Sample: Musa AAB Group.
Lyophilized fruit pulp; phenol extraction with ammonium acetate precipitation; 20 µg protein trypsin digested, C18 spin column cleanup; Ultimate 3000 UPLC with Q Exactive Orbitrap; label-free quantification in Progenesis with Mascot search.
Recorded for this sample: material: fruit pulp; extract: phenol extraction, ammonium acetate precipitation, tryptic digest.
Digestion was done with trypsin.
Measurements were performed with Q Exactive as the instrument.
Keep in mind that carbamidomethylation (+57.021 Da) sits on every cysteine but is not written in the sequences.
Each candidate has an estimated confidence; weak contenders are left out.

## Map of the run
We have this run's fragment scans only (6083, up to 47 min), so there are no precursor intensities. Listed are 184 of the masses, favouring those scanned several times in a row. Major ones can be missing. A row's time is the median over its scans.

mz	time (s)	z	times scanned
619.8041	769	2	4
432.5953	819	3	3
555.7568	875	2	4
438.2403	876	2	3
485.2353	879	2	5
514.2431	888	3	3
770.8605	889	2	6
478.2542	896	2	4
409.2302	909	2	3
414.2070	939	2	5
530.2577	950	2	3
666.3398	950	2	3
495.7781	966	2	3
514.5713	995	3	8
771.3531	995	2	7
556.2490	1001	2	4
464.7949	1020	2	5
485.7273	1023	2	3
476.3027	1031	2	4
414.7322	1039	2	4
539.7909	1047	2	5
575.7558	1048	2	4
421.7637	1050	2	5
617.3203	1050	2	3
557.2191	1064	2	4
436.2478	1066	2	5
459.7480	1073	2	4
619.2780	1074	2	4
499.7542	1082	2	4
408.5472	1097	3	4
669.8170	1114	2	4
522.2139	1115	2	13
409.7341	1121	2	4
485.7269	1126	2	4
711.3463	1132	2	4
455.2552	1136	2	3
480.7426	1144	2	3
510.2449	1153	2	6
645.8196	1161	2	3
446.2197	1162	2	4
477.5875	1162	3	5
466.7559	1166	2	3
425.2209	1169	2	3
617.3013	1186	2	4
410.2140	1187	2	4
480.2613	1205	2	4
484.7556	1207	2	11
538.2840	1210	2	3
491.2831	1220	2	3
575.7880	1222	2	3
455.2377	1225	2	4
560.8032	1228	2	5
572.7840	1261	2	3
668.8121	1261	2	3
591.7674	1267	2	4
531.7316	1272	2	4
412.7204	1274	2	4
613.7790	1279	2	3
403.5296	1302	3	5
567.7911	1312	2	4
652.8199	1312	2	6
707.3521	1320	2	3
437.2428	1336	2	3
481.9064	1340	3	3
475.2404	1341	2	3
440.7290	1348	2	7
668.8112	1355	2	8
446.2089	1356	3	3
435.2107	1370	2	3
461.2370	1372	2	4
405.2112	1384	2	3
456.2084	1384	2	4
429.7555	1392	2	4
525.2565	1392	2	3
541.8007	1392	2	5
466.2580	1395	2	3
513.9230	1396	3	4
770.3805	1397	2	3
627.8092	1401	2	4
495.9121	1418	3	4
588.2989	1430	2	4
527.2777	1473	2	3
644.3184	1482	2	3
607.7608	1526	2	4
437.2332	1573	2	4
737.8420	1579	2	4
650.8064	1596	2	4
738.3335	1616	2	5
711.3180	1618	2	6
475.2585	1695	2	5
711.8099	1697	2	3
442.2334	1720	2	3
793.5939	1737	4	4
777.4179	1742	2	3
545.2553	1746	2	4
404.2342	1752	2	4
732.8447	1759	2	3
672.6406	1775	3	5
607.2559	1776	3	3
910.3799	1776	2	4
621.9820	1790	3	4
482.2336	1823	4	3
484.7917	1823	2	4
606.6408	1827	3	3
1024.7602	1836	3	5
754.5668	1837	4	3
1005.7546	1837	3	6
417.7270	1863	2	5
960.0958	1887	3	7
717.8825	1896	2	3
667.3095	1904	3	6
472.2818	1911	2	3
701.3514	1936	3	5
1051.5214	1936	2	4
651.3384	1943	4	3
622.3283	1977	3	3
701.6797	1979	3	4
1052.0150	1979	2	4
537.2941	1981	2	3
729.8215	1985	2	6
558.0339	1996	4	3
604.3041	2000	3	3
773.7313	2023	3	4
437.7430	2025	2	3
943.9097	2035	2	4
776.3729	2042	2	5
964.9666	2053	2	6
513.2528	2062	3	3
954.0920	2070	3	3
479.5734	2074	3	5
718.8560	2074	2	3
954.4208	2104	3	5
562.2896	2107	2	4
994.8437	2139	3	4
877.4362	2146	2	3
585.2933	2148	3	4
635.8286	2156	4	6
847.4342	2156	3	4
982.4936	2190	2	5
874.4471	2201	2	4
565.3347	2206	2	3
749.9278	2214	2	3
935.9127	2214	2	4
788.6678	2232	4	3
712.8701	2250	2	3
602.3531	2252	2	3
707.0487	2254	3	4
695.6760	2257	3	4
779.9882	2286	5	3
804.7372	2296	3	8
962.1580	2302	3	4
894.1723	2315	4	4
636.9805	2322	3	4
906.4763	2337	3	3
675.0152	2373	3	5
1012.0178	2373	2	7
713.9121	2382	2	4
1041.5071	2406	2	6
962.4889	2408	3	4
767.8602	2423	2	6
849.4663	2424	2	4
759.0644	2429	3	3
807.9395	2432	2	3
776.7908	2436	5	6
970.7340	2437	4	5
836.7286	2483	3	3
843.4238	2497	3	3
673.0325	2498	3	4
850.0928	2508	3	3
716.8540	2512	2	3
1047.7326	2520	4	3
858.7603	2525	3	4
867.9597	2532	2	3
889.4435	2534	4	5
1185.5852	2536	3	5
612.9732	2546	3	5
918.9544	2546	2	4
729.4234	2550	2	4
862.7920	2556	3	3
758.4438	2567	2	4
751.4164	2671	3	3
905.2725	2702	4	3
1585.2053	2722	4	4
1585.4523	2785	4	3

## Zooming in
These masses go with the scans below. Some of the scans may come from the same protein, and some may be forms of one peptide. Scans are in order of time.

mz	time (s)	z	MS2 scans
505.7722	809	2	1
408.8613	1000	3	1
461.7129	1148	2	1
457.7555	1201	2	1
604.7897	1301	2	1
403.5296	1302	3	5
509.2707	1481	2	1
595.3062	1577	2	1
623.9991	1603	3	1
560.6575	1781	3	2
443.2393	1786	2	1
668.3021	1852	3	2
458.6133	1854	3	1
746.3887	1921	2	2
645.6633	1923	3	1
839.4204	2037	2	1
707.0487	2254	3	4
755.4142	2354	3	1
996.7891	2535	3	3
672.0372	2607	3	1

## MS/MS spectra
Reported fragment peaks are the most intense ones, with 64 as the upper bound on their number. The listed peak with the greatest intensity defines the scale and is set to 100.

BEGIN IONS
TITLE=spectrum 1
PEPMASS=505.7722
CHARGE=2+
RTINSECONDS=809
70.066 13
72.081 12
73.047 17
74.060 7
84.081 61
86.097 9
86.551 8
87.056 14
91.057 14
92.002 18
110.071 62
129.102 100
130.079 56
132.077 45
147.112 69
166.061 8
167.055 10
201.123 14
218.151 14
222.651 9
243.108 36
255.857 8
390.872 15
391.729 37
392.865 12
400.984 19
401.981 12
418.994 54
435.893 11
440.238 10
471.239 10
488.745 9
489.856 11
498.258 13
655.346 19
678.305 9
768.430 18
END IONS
Sequence: NQLSHNVAK 70%
Explained peaks:
| m/z | ion |
|---|---|
| 129.102 | y1-H2O |
| 147.112 | y1 |
| 110.071 | imm H |
| 84.081 | imm K-NH3 |
| 243.108 | b2 |
| 655.346 | y6 |
| 768.430 | y7 |
| 201.123 | y2-NH3 |
| 87.056 | a1 |
| 218.151 | y2 |
| 72.081 | imm V |
| 440.238 | y8-NH3++ |
| 86.097 | imm L/I |

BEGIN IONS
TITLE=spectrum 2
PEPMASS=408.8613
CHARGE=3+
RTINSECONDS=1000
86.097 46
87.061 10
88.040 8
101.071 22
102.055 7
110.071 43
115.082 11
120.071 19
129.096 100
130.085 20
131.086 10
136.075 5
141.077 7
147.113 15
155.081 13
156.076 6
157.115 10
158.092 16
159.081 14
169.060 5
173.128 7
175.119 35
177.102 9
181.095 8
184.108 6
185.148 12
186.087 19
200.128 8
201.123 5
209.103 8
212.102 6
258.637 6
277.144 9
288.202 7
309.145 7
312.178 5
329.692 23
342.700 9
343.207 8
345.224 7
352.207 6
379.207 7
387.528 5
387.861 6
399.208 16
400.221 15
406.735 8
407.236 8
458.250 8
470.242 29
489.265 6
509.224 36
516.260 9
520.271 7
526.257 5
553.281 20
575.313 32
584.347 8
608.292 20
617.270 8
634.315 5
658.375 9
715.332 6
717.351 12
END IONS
Sequence: HAGWGVM(ox)ASHR 99%
Explained peaks:
| m/z | ion |
|---|---|
| 110.071 | imm H |
| 509.224 | b5 |
| 175.119 | y1 |
| 470.242 | y4 |
| 553.281 | y5-CH4SO |
| 608.292 | b6 |
| 399.208 | y3 |
| 158.092 | y1-NH3 |
| 277.144 | y5-CH4SO++ |
| 209.103 | b2 |
| 309.145 | y5++ |
| 387.861 | precursor-CH4SO+++ 13C |
| 312.178 | y2 |
| 387.528 | precursor-CH4SO+++ |

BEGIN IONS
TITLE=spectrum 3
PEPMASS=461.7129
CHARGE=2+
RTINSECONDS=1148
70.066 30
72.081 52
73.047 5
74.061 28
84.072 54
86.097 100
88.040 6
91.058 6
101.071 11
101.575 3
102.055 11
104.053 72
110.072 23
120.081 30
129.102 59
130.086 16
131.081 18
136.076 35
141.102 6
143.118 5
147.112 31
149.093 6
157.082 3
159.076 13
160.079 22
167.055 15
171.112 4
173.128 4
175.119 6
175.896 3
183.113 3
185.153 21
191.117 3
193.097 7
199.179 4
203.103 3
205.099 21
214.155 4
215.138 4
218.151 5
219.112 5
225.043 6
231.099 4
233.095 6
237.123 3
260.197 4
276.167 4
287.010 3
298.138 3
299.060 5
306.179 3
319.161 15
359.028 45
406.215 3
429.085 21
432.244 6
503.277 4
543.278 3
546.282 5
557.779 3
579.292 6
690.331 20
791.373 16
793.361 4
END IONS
Sequence: MTEEIGDK 98%
Explained peaks:
| m/z | ion |
|---|---|
| 86.097 | imm L/I |
| 104.053 | imm M |
| 129.102 | y1-H2O |
| 147.112 | y1 |
| 74.061 | imm T |
| 205.099 | a2 |
| 690.331 | y6 |
| 791.373 | y7 |
| 130.086 | y1-NH3 |
| 319.161 | y3 |
| 102.055 | imm E |
| 233.095 | b2 |
| 432.244 | y4 |
| 88.040 | imm D |
| 543.278 | y5-H2O |

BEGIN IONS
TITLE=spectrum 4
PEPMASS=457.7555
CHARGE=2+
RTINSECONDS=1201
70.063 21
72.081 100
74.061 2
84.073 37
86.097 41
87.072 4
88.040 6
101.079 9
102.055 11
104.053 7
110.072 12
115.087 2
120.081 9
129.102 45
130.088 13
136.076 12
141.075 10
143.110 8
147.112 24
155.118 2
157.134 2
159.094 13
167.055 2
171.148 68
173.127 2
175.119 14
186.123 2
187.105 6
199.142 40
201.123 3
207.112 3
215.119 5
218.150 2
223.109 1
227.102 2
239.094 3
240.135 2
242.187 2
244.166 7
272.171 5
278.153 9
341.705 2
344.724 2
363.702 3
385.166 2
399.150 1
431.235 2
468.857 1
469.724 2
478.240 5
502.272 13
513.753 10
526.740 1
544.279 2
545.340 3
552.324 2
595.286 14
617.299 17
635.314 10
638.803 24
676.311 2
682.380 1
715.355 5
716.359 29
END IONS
Sequence: VVVDAANAR 98%
Explained peaks:
| m/z | ion |
|---|---|
| 72.081 | imm V |
| 171.148 | a2 |
| 199.142 | b2 |
| 716.359 | y7 |
| 617.299 | y6 |
| 175.119 | y1 |
| 502.272 | y5 |
| 88.040 | imm D |
| 431.235 | y4 |

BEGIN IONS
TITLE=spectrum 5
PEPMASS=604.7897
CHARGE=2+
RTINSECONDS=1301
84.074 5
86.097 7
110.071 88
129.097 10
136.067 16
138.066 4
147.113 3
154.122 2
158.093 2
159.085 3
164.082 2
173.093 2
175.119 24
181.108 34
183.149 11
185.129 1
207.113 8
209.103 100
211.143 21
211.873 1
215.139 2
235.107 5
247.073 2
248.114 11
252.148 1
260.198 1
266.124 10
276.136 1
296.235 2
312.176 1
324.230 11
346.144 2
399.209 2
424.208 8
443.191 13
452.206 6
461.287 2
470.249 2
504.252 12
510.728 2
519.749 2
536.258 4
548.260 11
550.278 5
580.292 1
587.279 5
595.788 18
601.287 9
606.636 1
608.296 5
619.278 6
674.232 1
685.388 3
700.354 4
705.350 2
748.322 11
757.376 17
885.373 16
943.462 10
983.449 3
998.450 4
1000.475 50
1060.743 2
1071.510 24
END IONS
Relative to scan 2, the neutral mass is about 16.00 Da lighter. Recurring here: scan 2's b2, b6, y1, y2, y3 and y4.
Sequence: HAGWGVMASHR 99%
Explained peaks:
| m/z | ion |
|---|---|
| 209.103 | b2 |
| 110.071 | imm H |
| 1000.475 | y9 |
| 181.108 | a2 |
| 1071.510 | y10 |
| 175.119 | y1 |
| 595.788 | precursor-H2O++ |
| 757.376 | y7 |
| 248.114 | b3-H2O |
| 266.124 | b3 |
| 943.462 | y8 |
| 601.287 | y5 |
| 424.208 | a4 |
| 452.206 | b4 |
| 608.296 | b6 |
| 700.354 | y6 |
| 536.258 | y10++ |
| 983.449 | y9-NH3 |
| 470.249 | y4 |
| 399.209 | y3 |
| 158.093 | y1-NH3 |
| 312.176 | y2 |

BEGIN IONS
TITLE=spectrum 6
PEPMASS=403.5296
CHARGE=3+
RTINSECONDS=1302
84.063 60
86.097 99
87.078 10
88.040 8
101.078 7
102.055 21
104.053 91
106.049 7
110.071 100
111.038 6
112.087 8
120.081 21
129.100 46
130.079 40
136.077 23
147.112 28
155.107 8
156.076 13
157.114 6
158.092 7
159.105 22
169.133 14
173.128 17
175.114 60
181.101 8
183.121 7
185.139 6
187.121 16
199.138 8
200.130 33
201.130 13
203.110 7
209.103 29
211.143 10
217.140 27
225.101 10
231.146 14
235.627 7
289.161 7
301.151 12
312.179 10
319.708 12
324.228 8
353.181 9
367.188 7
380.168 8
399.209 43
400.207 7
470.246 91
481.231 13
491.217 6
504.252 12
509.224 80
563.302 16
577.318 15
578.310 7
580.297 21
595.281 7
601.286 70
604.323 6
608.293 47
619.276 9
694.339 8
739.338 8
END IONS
The same neutral mass as scan 5, in a different charge state and at about the same time. Recurring here: scan 5's b2, b6, y2, y3, y4 and y5.
Sequence: HAGWGVMASHR 99%
Explained peaks:
| m/z | ion |
|---|---|
| 110.071 | imm H |
| 470.246 | y4 |
| 104.053 | imm M |
| 509.224 | b5 |
| 601.286 | y5 |
| 608.293 | b6 |
| 399.209 | y3 |
| 209.103 | b2 |
| 580.297 | a6 |
| 481.231 | a5 |
| 301.151 | y5++ |
| 312.179 | y2 |
| 112.087 | imm R-NH3 |
| 739.338 | b7 |
| 158.092 | y1-NH3 |
| 235.627 | y4++ |
| 491.217 | b5-H2O |

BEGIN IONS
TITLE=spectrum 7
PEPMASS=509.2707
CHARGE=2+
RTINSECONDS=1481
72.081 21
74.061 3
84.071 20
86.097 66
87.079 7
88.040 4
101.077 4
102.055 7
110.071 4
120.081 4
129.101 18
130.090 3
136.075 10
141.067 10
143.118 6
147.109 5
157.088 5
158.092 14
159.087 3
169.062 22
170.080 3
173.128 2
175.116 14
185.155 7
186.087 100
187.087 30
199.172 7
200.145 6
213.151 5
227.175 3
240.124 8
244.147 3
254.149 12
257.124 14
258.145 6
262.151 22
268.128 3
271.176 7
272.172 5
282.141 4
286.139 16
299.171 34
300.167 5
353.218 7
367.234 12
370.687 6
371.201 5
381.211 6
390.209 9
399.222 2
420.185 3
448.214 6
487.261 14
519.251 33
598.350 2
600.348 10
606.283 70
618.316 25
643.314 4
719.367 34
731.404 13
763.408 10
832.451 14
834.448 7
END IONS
Sequence: ANLLSESQR 99%
Explained peaks:
| m/z | ion |
|---|---|
| 186.087 | b2 |
| 606.283 | y5 |
| 86.097 | imm L/I |
| 719.367 | y6 |
| 299.171 | b3 |
| 519.251 | y4 |
| 169.062 | b2-NH3 |
| 175.116 | y1 |
| 832.451 | y7 |
| 158.092 | a2 |
| 390.209 | y3 |
| 271.176 | a3 |
| 102.055 | imm E |
| 282.141 | b3-NH3 |
| 227.175 | internal LL |

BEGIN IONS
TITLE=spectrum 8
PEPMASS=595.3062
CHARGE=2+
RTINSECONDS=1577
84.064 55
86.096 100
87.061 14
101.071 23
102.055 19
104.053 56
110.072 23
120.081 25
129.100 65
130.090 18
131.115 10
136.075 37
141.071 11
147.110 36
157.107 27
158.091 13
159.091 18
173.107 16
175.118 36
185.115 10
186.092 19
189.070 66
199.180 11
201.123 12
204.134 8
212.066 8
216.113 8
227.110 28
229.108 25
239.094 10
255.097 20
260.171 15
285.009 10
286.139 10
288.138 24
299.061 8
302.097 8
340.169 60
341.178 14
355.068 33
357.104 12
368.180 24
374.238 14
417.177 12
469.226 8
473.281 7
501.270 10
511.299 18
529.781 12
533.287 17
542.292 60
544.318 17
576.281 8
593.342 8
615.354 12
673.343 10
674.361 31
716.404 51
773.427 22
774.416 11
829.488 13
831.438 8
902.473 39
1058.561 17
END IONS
Sequence: MGVEVYHNLK 99%
Explained peaks:
| m/z | ion |
|---|---|
| 86.096 | imm L/I |
| 189.070 | b2 |
| 104.053 | imm M |
| 902.473 | y7 |
| 136.075 | imm Y |
| 147.110 | y1 |
| 674.361 | y5 |
| 288.138 | b3 |
| 110.072 | imm H |
| 773.427 | y6 |
| 102.055 | imm E |
| 511.299 | y4 |
| 1058.561 | y9 |
| 374.238 | y3 |
| 417.177 | b4 |
| 529.781 | y9++ |
| 286.139 | internal GVE |
| 501.270 | y8++ |

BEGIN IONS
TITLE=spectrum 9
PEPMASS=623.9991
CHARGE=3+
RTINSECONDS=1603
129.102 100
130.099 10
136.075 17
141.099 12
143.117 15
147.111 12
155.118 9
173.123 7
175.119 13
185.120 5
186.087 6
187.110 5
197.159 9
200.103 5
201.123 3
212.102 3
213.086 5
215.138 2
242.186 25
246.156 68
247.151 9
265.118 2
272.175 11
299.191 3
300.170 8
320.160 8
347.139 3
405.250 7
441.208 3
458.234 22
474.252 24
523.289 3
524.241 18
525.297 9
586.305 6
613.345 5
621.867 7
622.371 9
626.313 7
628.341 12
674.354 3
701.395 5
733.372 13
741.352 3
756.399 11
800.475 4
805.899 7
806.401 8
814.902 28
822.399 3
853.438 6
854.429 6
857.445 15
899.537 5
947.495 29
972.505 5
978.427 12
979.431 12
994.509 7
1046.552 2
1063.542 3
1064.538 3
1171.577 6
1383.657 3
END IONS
Sequence: IKYTIEQHTQGIPDAR 99%
Explained peaks:
| m/z | ion |
|---|---|
| 246.156 | y2 |
| 814.902 | y14++ |
| 242.186 | b2 |
| 458.234 | y4 |
| 136.075 | imm Y |
| 857.445 | y8 |
| 733.372 | y13++ |
| 175.119 | y1 |
| 628.341 | y6 |
| 756.399 | y7 |
| 806.401 | y14-H2O++ 13C |
| 994.509 | y9 |
| 626.313 | y11++ |
| 405.250 | b3 |
| 805.899 | y14-H2O++ |
| 586.305 | y15+++ |
| 441.208 | y4-NH3 |

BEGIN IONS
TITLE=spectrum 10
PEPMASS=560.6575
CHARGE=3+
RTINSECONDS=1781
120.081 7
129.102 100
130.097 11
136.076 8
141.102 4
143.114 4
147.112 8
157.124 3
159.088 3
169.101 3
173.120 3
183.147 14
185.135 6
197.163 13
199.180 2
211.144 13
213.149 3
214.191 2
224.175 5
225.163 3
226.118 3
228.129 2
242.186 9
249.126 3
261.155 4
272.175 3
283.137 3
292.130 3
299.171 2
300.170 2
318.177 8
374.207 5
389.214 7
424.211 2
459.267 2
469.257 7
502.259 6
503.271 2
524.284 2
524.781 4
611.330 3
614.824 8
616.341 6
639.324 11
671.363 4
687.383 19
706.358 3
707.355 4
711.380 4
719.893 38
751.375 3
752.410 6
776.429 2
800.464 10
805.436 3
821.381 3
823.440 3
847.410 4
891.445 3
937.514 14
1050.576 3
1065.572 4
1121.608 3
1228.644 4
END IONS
Sequence: KIPLYQHIANIAGNK 50%; else KIPLYQHIANLAGNK 50%
Leucine and isoleucine cannot be told apart here.
Explained peaks under the best match:
| m/z | ion |
|---|---|
| 129.102 | y1-H2O |
| 719.893 | y13++ |
| 687.383 | y7 |
| 937.514 | y9 |
| 639.324 | internal PLYQH |
| 800.464 | y8 |
| 242.186 | b2 |
| 136.076 | imm Y |
| 318.177 | y3 |
| 614.824 | y11++ |
| 147.112 | y1 |
| 389.214 | y4 |
| 469.257 | y9++ |
| 752.410 | internal PLYQHI |
| 616.341 | y6 |
| 224.175 | b2-H2O |
| 374.207 | internal PLY |
| 711.380 | y13-NH3++ |
| 671.363 | y12++ |
| 1228.644 | y11 |
| 261.155 | y2 |
| 1065.572 | y10 |
| 524.781 | y10-NH3++ |
| 225.163 | b2-NH3 |
| 299.171 | internal IAN |
| 776.429 | y14++ |
| 214.191 | a2 |

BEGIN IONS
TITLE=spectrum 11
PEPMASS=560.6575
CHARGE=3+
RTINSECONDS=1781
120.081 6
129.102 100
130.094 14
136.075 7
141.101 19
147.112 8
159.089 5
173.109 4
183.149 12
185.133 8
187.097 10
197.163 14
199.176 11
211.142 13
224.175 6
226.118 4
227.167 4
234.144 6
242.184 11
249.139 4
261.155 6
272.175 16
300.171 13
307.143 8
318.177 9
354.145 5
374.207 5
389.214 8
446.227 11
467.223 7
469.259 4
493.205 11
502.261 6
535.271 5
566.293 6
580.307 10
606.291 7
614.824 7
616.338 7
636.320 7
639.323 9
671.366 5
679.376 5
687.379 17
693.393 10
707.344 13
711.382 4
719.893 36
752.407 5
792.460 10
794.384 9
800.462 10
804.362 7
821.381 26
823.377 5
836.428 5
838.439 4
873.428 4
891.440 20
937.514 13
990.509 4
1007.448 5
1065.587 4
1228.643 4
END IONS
Sequence: KIPLYQHIANIAGNK 50%; else KIPLYQHIANLAGNK 50%
Leucine and isoleucine cannot be told apart here.
Explained peaks under the best match:
| m/z | ion |
|---|---|
| 129.102 | y1-H2O |
| 719.893 | y13++ |
| 687.379 | y7 |
| 937.514 | y9 |
| 242.184 | b2 |
| 800.462 | y8 |
| 318.177 | y3 |
| 639.323 | internal PLYQH |
| 147.112 | y1 |
| 389.214 | y4 |
| 136.075 | imm Y |
| 614.824 | y11++ |
| 616.338 | y6 |
| 261.155 | y2 |
| 224.175 | b2-H2O |
| 752.407 | internal PLYQHI |
| 374.207 | internal PLY |
| 671.366 | y12++ |
| 469.259 | y9++ |
| 1065.587 | y10 |
| 1228.643 | y11 |
| 711.382 | y13-NH3++ |
Probably co-isolated: LLDTHLVPSATTAESK/3 at m/z 561.64, with y2 234.144, y5 535.271, b5 580.307, y6 636.320, b6 693.393, b7 792.460, y8 794.384, y9 891.440, y10 990.509

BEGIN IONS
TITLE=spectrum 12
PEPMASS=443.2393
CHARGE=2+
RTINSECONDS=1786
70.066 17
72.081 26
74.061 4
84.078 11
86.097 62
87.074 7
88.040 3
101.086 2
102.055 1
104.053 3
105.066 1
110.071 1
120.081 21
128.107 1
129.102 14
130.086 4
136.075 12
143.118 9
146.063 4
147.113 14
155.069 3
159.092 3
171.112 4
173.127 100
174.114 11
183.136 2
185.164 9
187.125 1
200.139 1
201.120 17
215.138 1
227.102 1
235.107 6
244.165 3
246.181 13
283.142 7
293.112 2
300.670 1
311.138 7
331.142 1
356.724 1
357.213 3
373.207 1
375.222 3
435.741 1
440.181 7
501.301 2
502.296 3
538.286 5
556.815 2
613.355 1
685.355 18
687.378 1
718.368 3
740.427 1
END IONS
Sequence: SIFYEVK 99%
Explained peaks:
| m/z | ion |
|---|---|
| 173.127 | a2 |
| 86.097 | imm L/I |
| 72.081 | imm V |
| 120.081 | imm F |
| 685.355 | y5 |
| 201.120 | b2 |
| 147.113 | y1 |
| 129.102 | y1-H2O |
| 246.181 | y2 |
| 136.075 | imm Y |
| 440.181 | internal FYE |
| 311.138 | internal FY |
| 283.142 | internal FY-CO |
| 538.286 | y4 |
| 130.086 | y1-NH3 |
| 375.222 | y3 |
| 357.213 | y3-H2O |
| 293.112 | internal YE |
| 102.055 | imm E |

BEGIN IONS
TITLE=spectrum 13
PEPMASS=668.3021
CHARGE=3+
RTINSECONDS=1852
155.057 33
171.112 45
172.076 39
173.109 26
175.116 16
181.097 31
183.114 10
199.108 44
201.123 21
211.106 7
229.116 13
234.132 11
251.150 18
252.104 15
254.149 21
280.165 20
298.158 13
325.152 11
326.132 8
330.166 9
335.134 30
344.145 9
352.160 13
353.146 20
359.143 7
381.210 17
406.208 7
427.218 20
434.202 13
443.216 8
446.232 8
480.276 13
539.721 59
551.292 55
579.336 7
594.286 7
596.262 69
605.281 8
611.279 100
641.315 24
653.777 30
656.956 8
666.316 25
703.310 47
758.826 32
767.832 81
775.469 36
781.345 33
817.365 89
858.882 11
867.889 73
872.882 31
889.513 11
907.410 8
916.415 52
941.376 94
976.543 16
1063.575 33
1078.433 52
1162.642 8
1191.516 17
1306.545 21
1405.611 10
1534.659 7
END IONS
Sequence: GNPTVEVDLHCDDGTFAR 99%
Explained peaks:
| m/z | ion |
|---|---|
| 611.279 | y16+++ |
| 941.376 | y8 |
| 817.365 | y14++ |
| 767.832 | y13++ |
| 867.889 | y15++ |
| 596.262 | y10++ |
| 539.721 | y9++ |
| 551.292 | y5 |
| 1078.433 | y9 |
| 916.415 | y16++ |
| 703.310 | y12++ |
| 171.112 | internal PT-CO |
| 199.108 | internal PT |
| 781.345 | y7 |
| 758.826 | y13-H2O++ |
| 181.097 | internal PT-H2O |
| 653.777 | y11++ |
| 666.316 | y6 |
| 641.315 | internal PTVEVD |
| 1306.545 | y11 |
| 201.123 | internal TV |
| 353.146 | b4-NH3 |
| 427.218 | internal PTVE |
| 251.150 | internal LH |
| 1191.516 | y10 |
| 175.116 | y1 |
| 229.116 | internal VE |
| 352.160 | b4-H2O |
| 325.152 | y6-NH3++ |
| 858.882 | y15-H2O++ |
| 183.114 | internal TV-H2O |
| 1405.611 | y12 |
| 344.145 | internal EVD |
| 330.166 | internal TVE |
| 907.410 | y16-H2O++ |
| 443.216 | internal VEVD |
| 326.132 | internal EVD-H2O |
| 211.106 | internal VE-H2O |
| 1534.659 | y13 |

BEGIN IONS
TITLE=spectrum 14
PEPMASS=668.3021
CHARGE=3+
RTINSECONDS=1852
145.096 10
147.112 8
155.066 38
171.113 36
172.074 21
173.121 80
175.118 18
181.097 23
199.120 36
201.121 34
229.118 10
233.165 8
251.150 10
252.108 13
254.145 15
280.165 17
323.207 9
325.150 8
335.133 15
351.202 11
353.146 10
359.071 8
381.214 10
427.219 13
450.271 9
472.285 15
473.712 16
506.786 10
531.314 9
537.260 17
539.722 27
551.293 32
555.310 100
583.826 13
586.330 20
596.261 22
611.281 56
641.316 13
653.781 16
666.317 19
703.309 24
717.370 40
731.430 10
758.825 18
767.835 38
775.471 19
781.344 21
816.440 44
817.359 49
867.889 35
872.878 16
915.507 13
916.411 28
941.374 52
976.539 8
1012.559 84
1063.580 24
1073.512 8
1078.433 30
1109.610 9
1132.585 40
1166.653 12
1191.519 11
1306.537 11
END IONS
The same precursor as scan 13 and at about the same time. The peaks in common include scan 13's y11, y11++, y12++, y13++, y14++, y15++, y16++ and y16+++.
Sequence: GNPTVEVDLHCDDGTFAR 99%
Explained peaks:
| m/z | ion |
|---|---|
| 611.281 | y16+++ |
| 941.374 | y8 |
| 817.359 | y14++ |
| 767.835 | y13++ |
| 867.889 | y15++ |
| 551.293 | y5 |
| 1078.433 | y9 |
| 916.411 | y16++ |
| 539.722 | y9++ |
| 703.309 | y12++ |
| 596.261 | y10++ |
| 172.074 | b2 |
| 781.344 | y7 |
| 666.317 | y6 |
| 758.825 | y13-H2O++ |
| 175.118 | y1 |
| 653.781 | y11++ |
| 427.219 | internal PTVE |
| 641.316 | internal PTVEVD |
| 1306.537 | y11 |
| 1191.519 | y10 |
| 353.146 | b4-NH3 |
| 325.150 | y6-NH3++ |

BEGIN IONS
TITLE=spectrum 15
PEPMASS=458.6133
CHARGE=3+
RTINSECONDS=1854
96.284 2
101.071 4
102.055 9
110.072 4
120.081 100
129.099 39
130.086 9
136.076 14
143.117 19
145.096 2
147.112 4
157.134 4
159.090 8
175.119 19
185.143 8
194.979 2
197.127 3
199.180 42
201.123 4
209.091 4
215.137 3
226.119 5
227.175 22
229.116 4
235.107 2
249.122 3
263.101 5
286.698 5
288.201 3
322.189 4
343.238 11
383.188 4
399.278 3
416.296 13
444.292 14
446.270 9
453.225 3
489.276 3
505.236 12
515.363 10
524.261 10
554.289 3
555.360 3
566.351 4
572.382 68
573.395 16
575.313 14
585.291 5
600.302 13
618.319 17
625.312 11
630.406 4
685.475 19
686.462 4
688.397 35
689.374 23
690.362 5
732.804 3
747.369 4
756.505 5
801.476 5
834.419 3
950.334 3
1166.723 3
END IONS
Sequence: NKFDIALGVLRK 99%
Explained peaks:
| m/z | ion |
|---|---|
| 120.081 | imm F |
| 572.382 | y5 |
| 689.374 | b6 |
| 685.475 | y6 |
| 618.319 | b5 |
| 416.296 | y3 |
| 505.236 | b4 |
| 343.238 | y6++ |
| 515.363 | y4 |
| 130.086 | y1-NH3 |
| 226.119 | b2-NH3 |
| 756.505 | y7 |
| 286.698 | y5++ |
| 263.101 | internal FD |
| 630.406 | y11++ |
| 566.351 | y10++ |
| 147.112 | y1 |
| 229.116 | internal DI |
| 201.123 | internal DI-CO |
| 555.360 | y5-NH3 |
| 399.278 | y3-NH3 |
| 235.107 | internal FD-CO |
Probably co-isolated: ILLESAIR/2 at m/z 457.79, with y1 175.119, b2 227.175, y2 288.201, y4 446.270, y5 575.313, y6 688.397, y7 801.476

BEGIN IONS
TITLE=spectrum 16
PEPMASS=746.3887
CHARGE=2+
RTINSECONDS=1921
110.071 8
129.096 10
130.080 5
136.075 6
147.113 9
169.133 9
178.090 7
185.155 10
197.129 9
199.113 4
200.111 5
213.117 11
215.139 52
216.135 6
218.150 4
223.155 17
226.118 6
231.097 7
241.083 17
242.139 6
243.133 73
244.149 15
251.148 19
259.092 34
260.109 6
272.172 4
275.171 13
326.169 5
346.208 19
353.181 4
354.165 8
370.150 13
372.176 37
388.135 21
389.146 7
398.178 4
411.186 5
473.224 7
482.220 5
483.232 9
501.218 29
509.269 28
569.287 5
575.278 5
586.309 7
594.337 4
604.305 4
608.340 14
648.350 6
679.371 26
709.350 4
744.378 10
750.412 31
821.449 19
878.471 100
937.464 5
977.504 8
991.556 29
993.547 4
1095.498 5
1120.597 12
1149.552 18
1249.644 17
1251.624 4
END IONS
Sequence: IEEELGAAAVYAGAK 99%
Explained peaks:
| m/z | ion |
|---|---|
| 878.471 | y10 |
| 243.133 | b2 |
| 215.139 | a2 |
| 372.176 | b3 |
| 259.092 | internal EE |
| 750.412 | y8 |
| 501.218 | b4 |
| 991.556 | y11 |
| 509.269 | y5 |
| 679.371 | y7 |
| 388.135 | internal EEE |
| 346.208 | y4 |
| 821.449 | y9 |
| 241.083 | internal EE-H2O |
| 1249.644 | y13 |
| 608.340 | y6 |
| 275.171 | y3 |
| 1120.597 | y12 |
| 147.113 | y1 |
| 354.165 | b3-H2O |
| 231.097 | internal EE-CO |
| 473.224 | a4 |
| 136.075 | imm Y |
| 218.150 | y2 |

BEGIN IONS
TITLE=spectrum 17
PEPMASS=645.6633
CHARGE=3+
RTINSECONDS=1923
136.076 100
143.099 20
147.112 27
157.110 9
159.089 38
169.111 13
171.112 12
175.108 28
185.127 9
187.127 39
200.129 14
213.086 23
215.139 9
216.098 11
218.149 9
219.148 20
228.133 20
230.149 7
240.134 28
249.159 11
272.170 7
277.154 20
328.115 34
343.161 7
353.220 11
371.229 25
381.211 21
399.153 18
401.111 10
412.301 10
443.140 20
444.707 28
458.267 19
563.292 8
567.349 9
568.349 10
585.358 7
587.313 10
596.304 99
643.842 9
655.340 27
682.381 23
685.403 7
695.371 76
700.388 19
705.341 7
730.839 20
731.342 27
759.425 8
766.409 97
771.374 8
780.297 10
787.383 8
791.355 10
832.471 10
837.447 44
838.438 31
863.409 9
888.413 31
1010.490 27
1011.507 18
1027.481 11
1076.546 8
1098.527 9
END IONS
Sequence: EKITIDPDDAAAVSQYAK 99%
Explained peaks:
| m/z | ion |
|---|---|
| 136.076 | imm Y |
| 596.304 | y5 |
| 766.409 | y7 |
| 695.371 | y6 |
| 837.447 | y8 |
| 328.115 | internal DPD |
| 240.134 | b2-H2O |
| 147.112 | y1 |
| 371.229 | b3 |
| 213.086 | internal DP |
| 682.381 | b6-H2O |
| 381.211 | y3 |
| 443.140 | internal DPDD |
| 700.388 | b6 |
| 399.153 | internal PDDA |
| 171.112 | internal AV |
| 1027.481 | b9 |
| 353.220 | b3-H2O |
| 216.098 | internal SQ |
| 218.149 | y2 |
| 567.349 | b5-H2O |
| 215.139 | internal IT |
| 1098.527 | b10 |
| 230.149 | a2 |
| 705.341 | b14-NH3++ |
| 585.358 | b5 |

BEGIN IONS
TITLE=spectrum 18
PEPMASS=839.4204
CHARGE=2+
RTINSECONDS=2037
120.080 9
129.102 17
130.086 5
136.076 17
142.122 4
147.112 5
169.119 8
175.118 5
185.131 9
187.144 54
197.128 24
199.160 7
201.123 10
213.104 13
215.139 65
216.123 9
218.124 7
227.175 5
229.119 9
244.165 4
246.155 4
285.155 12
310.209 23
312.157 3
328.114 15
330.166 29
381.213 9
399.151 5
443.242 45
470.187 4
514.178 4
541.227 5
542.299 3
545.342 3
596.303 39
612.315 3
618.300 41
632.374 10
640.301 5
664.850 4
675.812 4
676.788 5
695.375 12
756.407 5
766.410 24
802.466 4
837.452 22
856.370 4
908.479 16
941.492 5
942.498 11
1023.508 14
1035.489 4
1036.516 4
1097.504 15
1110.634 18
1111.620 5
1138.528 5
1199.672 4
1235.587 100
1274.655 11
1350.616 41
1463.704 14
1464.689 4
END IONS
Compared with scan 17, this peptide measures about 257.14 Da lighter. Shared peaks include that scan's y1, y3, y5, y6, y7 and y8. Moved by the same mass: scan 17's b6 to 443.242 (b4 here).
Sequence: ITIDPDDAAAVSQYAK 99%
Explained peaks:
| m/z | ion |
|---|---|
| 1235.587 | y12 |
| 215.139 | b2 |
| 187.144 | a2 |
| 443.242 | b4 |
| 1350.616 | y13 |
| 618.300 | y12++ |
| 596.303 | y5 |
| 330.166 | internal TID |
| 197.128 | b2-H2O |
| 766.410 | y7 |
| 310.209 | b3-H2O |
| 837.452 | y8 |
| 129.102 | y1-H2O |
| 136.076 | imm Y |
| 908.479 | y9 |
| 328.114 | internal DPD |
| 1463.704 | y14 |
| 1023.508 | y10 |
| 695.375 | y6 |
| 201.123 | y2-NH3 |
| 229.119 | internal ID |
| 381.213 | y3 |
| 147.112 | y1 |
| 130.086 | y1-NH3 |
| 399.151 | internal PDDA |
| 1138.528 | y11 |
| 541.227 | internal PDDAAA |
| 675.812 | y13++ |
| 470.187 | internal PDDAA |
| 312.157 | internal TID-H2O |

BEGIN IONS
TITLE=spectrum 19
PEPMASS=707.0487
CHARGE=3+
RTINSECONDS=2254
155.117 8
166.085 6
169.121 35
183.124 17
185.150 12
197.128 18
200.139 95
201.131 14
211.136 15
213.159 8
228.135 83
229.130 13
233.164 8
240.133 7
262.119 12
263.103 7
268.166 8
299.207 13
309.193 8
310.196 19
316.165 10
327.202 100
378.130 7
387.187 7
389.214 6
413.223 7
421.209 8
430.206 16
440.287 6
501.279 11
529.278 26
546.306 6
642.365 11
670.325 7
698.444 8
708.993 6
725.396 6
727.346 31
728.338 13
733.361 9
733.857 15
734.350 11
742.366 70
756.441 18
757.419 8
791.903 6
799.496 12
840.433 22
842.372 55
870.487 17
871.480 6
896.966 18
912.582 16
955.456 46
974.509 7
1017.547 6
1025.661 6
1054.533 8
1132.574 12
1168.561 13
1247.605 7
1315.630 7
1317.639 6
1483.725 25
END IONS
Sequence: NLVLPVPAFNVIN(deam)GGSHAGNK 98%
Explained peaks:
| m/z | ion |
|---|---|
| 327.202 | b3 |
| 200.139 | a2 |
| 228.135 | b2 |
| 742.366 | y15++ |
| 842.372 | y9 |
| 955.456 | y10 |
| 727.346 | y8 |
| 529.278 | internal PAFNV |
| 1483.725 | y15 |
| 840.433 | y17++ |
| 896.966 | y18++ |
| 197.128 | internal PV |
| 430.206 | internal PAFN |
| 733.857 | y15-NH3++ |
| 1168.561 | y12 |
| 299.207 | a3 |
| 262.119 | internal FN |
| 316.165 | internal PAF |
| 733.361 | y15-H2O++ |
| 1054.533 | y11 |
| 213.159 | internal LV |
| 309.193 | b3-H2O |
| 268.166 | internal VPA |
| 1315.630 | y13 |
| 670.325 | y7 |
| 440.287 | b4 |
| 791.903 | y16++ |
| 389.214 | y4 |

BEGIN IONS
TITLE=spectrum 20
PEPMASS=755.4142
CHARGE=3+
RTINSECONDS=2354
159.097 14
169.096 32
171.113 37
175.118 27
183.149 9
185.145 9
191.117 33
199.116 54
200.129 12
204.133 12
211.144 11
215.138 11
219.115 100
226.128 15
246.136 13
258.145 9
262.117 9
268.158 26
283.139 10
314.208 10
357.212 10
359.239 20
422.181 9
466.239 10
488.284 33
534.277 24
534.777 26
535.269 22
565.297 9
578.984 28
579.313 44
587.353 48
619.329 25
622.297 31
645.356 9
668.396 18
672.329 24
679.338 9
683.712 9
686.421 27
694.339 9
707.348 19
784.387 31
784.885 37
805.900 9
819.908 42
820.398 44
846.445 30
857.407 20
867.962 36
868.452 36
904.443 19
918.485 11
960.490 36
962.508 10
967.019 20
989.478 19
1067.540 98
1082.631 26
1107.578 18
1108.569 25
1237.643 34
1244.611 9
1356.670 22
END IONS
Sequence: FALPTPTSVLGLPIGQHISCR 99%
Explained peaks:
| m/z | ion |
|---|---|
| 219.115 | b2 |
| 1067.540 | y9 |
| 867.962 | y16++ |
| 1237.643 | y11 |
| 191.117 | a2 |
| 175.118 | y1 |
| 534.777 | y9++ 13C |
| 619.329 | y11++ |
| 534.277 | y9++ |
| 672.329 | y5 |
| 535.269 | y4 |
| 967.019 | y18++ |
| 857.407 | y7 |
| 918.485 | y17++ |
| 466.239 | internal QHIS |
| 357.212 | internal SVLG |
| 422.181 | y3 |

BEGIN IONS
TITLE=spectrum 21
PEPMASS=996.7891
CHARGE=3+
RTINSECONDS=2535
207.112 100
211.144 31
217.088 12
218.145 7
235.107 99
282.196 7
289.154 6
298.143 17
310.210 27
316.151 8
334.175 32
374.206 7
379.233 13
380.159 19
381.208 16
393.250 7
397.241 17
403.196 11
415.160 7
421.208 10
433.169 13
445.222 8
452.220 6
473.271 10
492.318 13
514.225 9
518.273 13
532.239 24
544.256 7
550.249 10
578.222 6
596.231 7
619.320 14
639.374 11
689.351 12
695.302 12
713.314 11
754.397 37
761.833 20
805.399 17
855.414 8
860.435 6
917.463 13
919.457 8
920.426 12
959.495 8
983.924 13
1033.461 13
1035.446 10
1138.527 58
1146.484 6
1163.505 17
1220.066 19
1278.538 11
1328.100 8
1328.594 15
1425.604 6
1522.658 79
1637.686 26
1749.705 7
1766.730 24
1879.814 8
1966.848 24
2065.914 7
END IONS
Sequence: SFVSEYPIVSIEDPFDQDDWTHYAK 99%
Explained peaks:
| m/z | ion |
|---|---|
| 207.112 | a2 |
| 235.107 | b2 |
| 1522.658 | y12 |
| 1138.527 | y19++ |
| 334.175 | b3 |
| 211.144 | internal PI |
| 310.210 | internal PIV |
| 1637.686 | y13 |
| 1766.730 | y14 |
| 1966.848 | y16 |
| 532.239 | b5-H2O |
| 761.833 | y12++ |
| 1220.066 | y20++ |
| 1163.505 | y9 |
| 805.399 | y6 |
| 1328.594 | y22++ 13C |
| 619.320 | y5 |
| 518.273 | y4 |
| 983.924 | y16++ |
| 1033.461 | y17++ |
| 920.426 | y7 |
| 695.302 | b6-H2O |
| 1278.538 | y10 |
| 639.374 | internal PIVSIE |
| 713.314 | b6 |
| 550.249 | b5 |
| 1035.446 | y8 |
| 421.208 | b4 |
| 1328.100 | y22++ |
| 316.151 | internal VSE |
| 1879.814 | y15 |
| 1749.705 | y14-NH3 |
| 2065.914 | y17 |
| 374.206 | internal YPI |
| 1425.604 | y11 |
| 1146.484 | y9-NH3 |

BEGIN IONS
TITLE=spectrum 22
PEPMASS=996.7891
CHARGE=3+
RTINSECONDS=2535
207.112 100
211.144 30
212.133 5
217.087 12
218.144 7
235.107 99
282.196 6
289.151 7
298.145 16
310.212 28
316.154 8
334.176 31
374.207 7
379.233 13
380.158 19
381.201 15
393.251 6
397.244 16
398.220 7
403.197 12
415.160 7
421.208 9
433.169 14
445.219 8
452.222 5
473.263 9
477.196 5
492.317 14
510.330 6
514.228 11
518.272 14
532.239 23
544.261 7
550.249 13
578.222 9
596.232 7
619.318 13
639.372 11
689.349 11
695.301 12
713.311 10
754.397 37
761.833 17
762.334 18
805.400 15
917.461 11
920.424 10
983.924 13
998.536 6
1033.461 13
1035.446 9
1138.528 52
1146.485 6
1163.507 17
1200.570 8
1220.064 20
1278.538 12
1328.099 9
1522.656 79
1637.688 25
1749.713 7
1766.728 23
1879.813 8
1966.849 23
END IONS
The same precursor as scan 21 and at about the same time. Shared peaks include scan 21's y14, y15, y16, y16++, y17++, y19++, y20++ and y22++.
Sequence: SFVSEYPIVSIEDPFDQDDWTHYAK 99%
Explained peaks:
| m/z | ion |
|---|---|
| 207.112 | a2 |
| 235.107 | b2 |
| 1522.656 | y12 |
| 1138.528 | y19++ |
| 334.176 | b3 |
| 211.144 | internal PI |
| 310.212 | internal PIV |
| 1637.688 | y13 |
| 532.239 | b5-H2O |
| 1766.728 | y14 |
| 1966.849 | y16 |
| 1220.064 | y20++ |
| 762.334 | y12++ 13C |
| 1163.507 | y9 |
| 761.833 | y12++ |
| 397.244 | internal PIVS |
| 805.400 | y6 |
| 518.272 | y4 |
| 619.318 | y5 |
| 983.924 | y16++ |
| 1033.461 | y17++ |
| 550.249 | b5 |
| 695.301 | b6-H2O |
| 1278.538 | y10 |
| 639.372 | internal PIVSIE |
| 920.424 | y7 |
| 713.311 | b6 |
| 1035.446 | y8 |
| 421.208 | b4 |
| 1328.099 | y22++ |
| 1879.813 | y15 |
| 1749.713 | y14-NH3 |
| 374.207 | internal YPI |
| 510.330 | internal PIVSI |
| 1146.485 | y9-NH3 |
| 477.196 | internal SEYP |

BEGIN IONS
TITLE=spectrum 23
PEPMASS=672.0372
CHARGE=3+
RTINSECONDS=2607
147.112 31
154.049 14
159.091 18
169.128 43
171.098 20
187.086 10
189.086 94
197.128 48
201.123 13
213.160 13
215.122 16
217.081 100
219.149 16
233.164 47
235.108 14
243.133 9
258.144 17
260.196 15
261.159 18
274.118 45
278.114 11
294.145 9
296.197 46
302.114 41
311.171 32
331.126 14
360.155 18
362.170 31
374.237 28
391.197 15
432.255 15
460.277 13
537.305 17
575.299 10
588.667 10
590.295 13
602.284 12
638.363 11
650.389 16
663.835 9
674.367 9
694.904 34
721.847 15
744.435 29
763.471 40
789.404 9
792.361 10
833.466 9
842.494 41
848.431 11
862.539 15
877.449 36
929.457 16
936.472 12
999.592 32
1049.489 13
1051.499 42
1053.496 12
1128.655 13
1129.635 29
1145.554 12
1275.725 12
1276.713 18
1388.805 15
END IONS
Sequence: SENPVVLFEHVLLYNLK 99%
Explained peaks:
| m/z | ion |
|---|---|
| 217.081 | b2 |
| 189.086 | a2 |
| 296.197 | internal PVV |
| 842.494 | y14++ |
| 763.471 | y6 |
| 694.904 | y11++ |
| 311.171 | internal NPV |
| 999.592 | y8 |
| 147.112 | y1 |
| 744.435 | y12++ |
| 374.237 | y3 |
| 537.305 | y4 |
| 650.389 | y5 |
| 862.539 | y7 |
| 1388.805 | y11 |
| 391.197 | internal LYN |
| 260.196 | y2 |
| 331.126 | b3 |
| 1128.655 | y9 |
| 1275.725 | y10 |
| 638.363 | y10++ |

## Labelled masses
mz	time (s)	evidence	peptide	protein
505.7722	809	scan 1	NQLSHNVAK (uncertain)	NADH-cytochrome b5 reductase (A0A804K9I6), if the peptide is right
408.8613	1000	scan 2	HAGWGVM(ox)ASHR	phosphopyruvate hydratase (A0A804J6V9)
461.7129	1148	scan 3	MTEEIGDK	phosphopyruvate hydratase (A0A804J6V9)
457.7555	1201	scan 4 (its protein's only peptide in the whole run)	VVVDAANAR	(wild Malaysian banana) hypothetical protein (A0A804J5J5) (rests on one peptide)
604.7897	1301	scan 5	HAGWGVMASHR	phosphopyruvate hydratase (A0A804J6V9)
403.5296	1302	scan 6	HAGWGVMASHR	phosphopyruvate hydratase (A0A804J6V9)
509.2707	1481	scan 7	ANLLSESQR	(wild Malaysian banana) hypothetical protein (A0A804JCL2)
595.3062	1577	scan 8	MGVEVYHNLK	phosphopyruvate hydratase (A0A804J6V9)
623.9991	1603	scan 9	IKYTIEQHTQGIPDAR	(wild Malaysian banana) hypothetical protein (A0A804JCL2)
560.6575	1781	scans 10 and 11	KIPLYQHIANIAGNK (I or L uncertain)	phosphopyruvate hydratase (A0A804J6V9)
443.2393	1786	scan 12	SIFYEVK	(wild Malaysian banana) hypothetical protein (A0A804JCL2)
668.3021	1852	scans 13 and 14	GNPTVEVDLHCDDGTFAR	phosphopyruvate hydratase (A0A804J6V9)
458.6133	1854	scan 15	NKFDIALGVLRK	(wild Malaysian banana) hypothetical protein (A0A804JCL2)
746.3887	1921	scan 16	IEEELGAAAVYAGAK	phosphopyruvate hydratase (A0A804J6V9)
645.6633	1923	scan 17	EKITIDPDDAAAVSQYAK	(wild Malaysian banana) hypothetical protein (A0A804JCL2)
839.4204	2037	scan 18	ITIDPDDAAAVSQYAK	(wild Malaysian banana) hypothetical protein (A0A804JCL2)
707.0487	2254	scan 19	NLVLPVPAFNVIN(deam)GGSHAGNK	phosphopyruvate hydratase (A0A804J6V9)
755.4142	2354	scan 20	FALPTPTSVLGLPIGQHISCR	NADH-cytochrome b5 reductase (A0A804K9I6)
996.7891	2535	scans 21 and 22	SFVSEYPIVSIEDPFDQDDWTHYAK	phosphopyruvate hydratase (A0A804J6V9)
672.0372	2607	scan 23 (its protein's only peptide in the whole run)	SENPVVLFEHVLLYNLK	pyruvate dehydrogenase (acetyl-transferring) (A0A804J018) (rests on one peptide)

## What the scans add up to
- Scans 2, 3, 5, 6, 8, 10, 11, 13, 14, 16, 19, 21 and 22: 8 peptides of phosphopyruvate hydratase (GSMUA_273170.1, A0A804J6V9, Musa acuminata). These scans cover residues 17-34, 132-167, 189-198, 290-322, 372-382 and 423-437 of its 445 residues.
- Scans 7, 9, 12, 15, 17 and 18: 6 peptides of (wild Malaysian banana) hypothetical protein (GSMUA_150720.1, A0A804JCL2, Musa acuminata). These scans cover residues 52-88 and 97-121 of its 243 residues.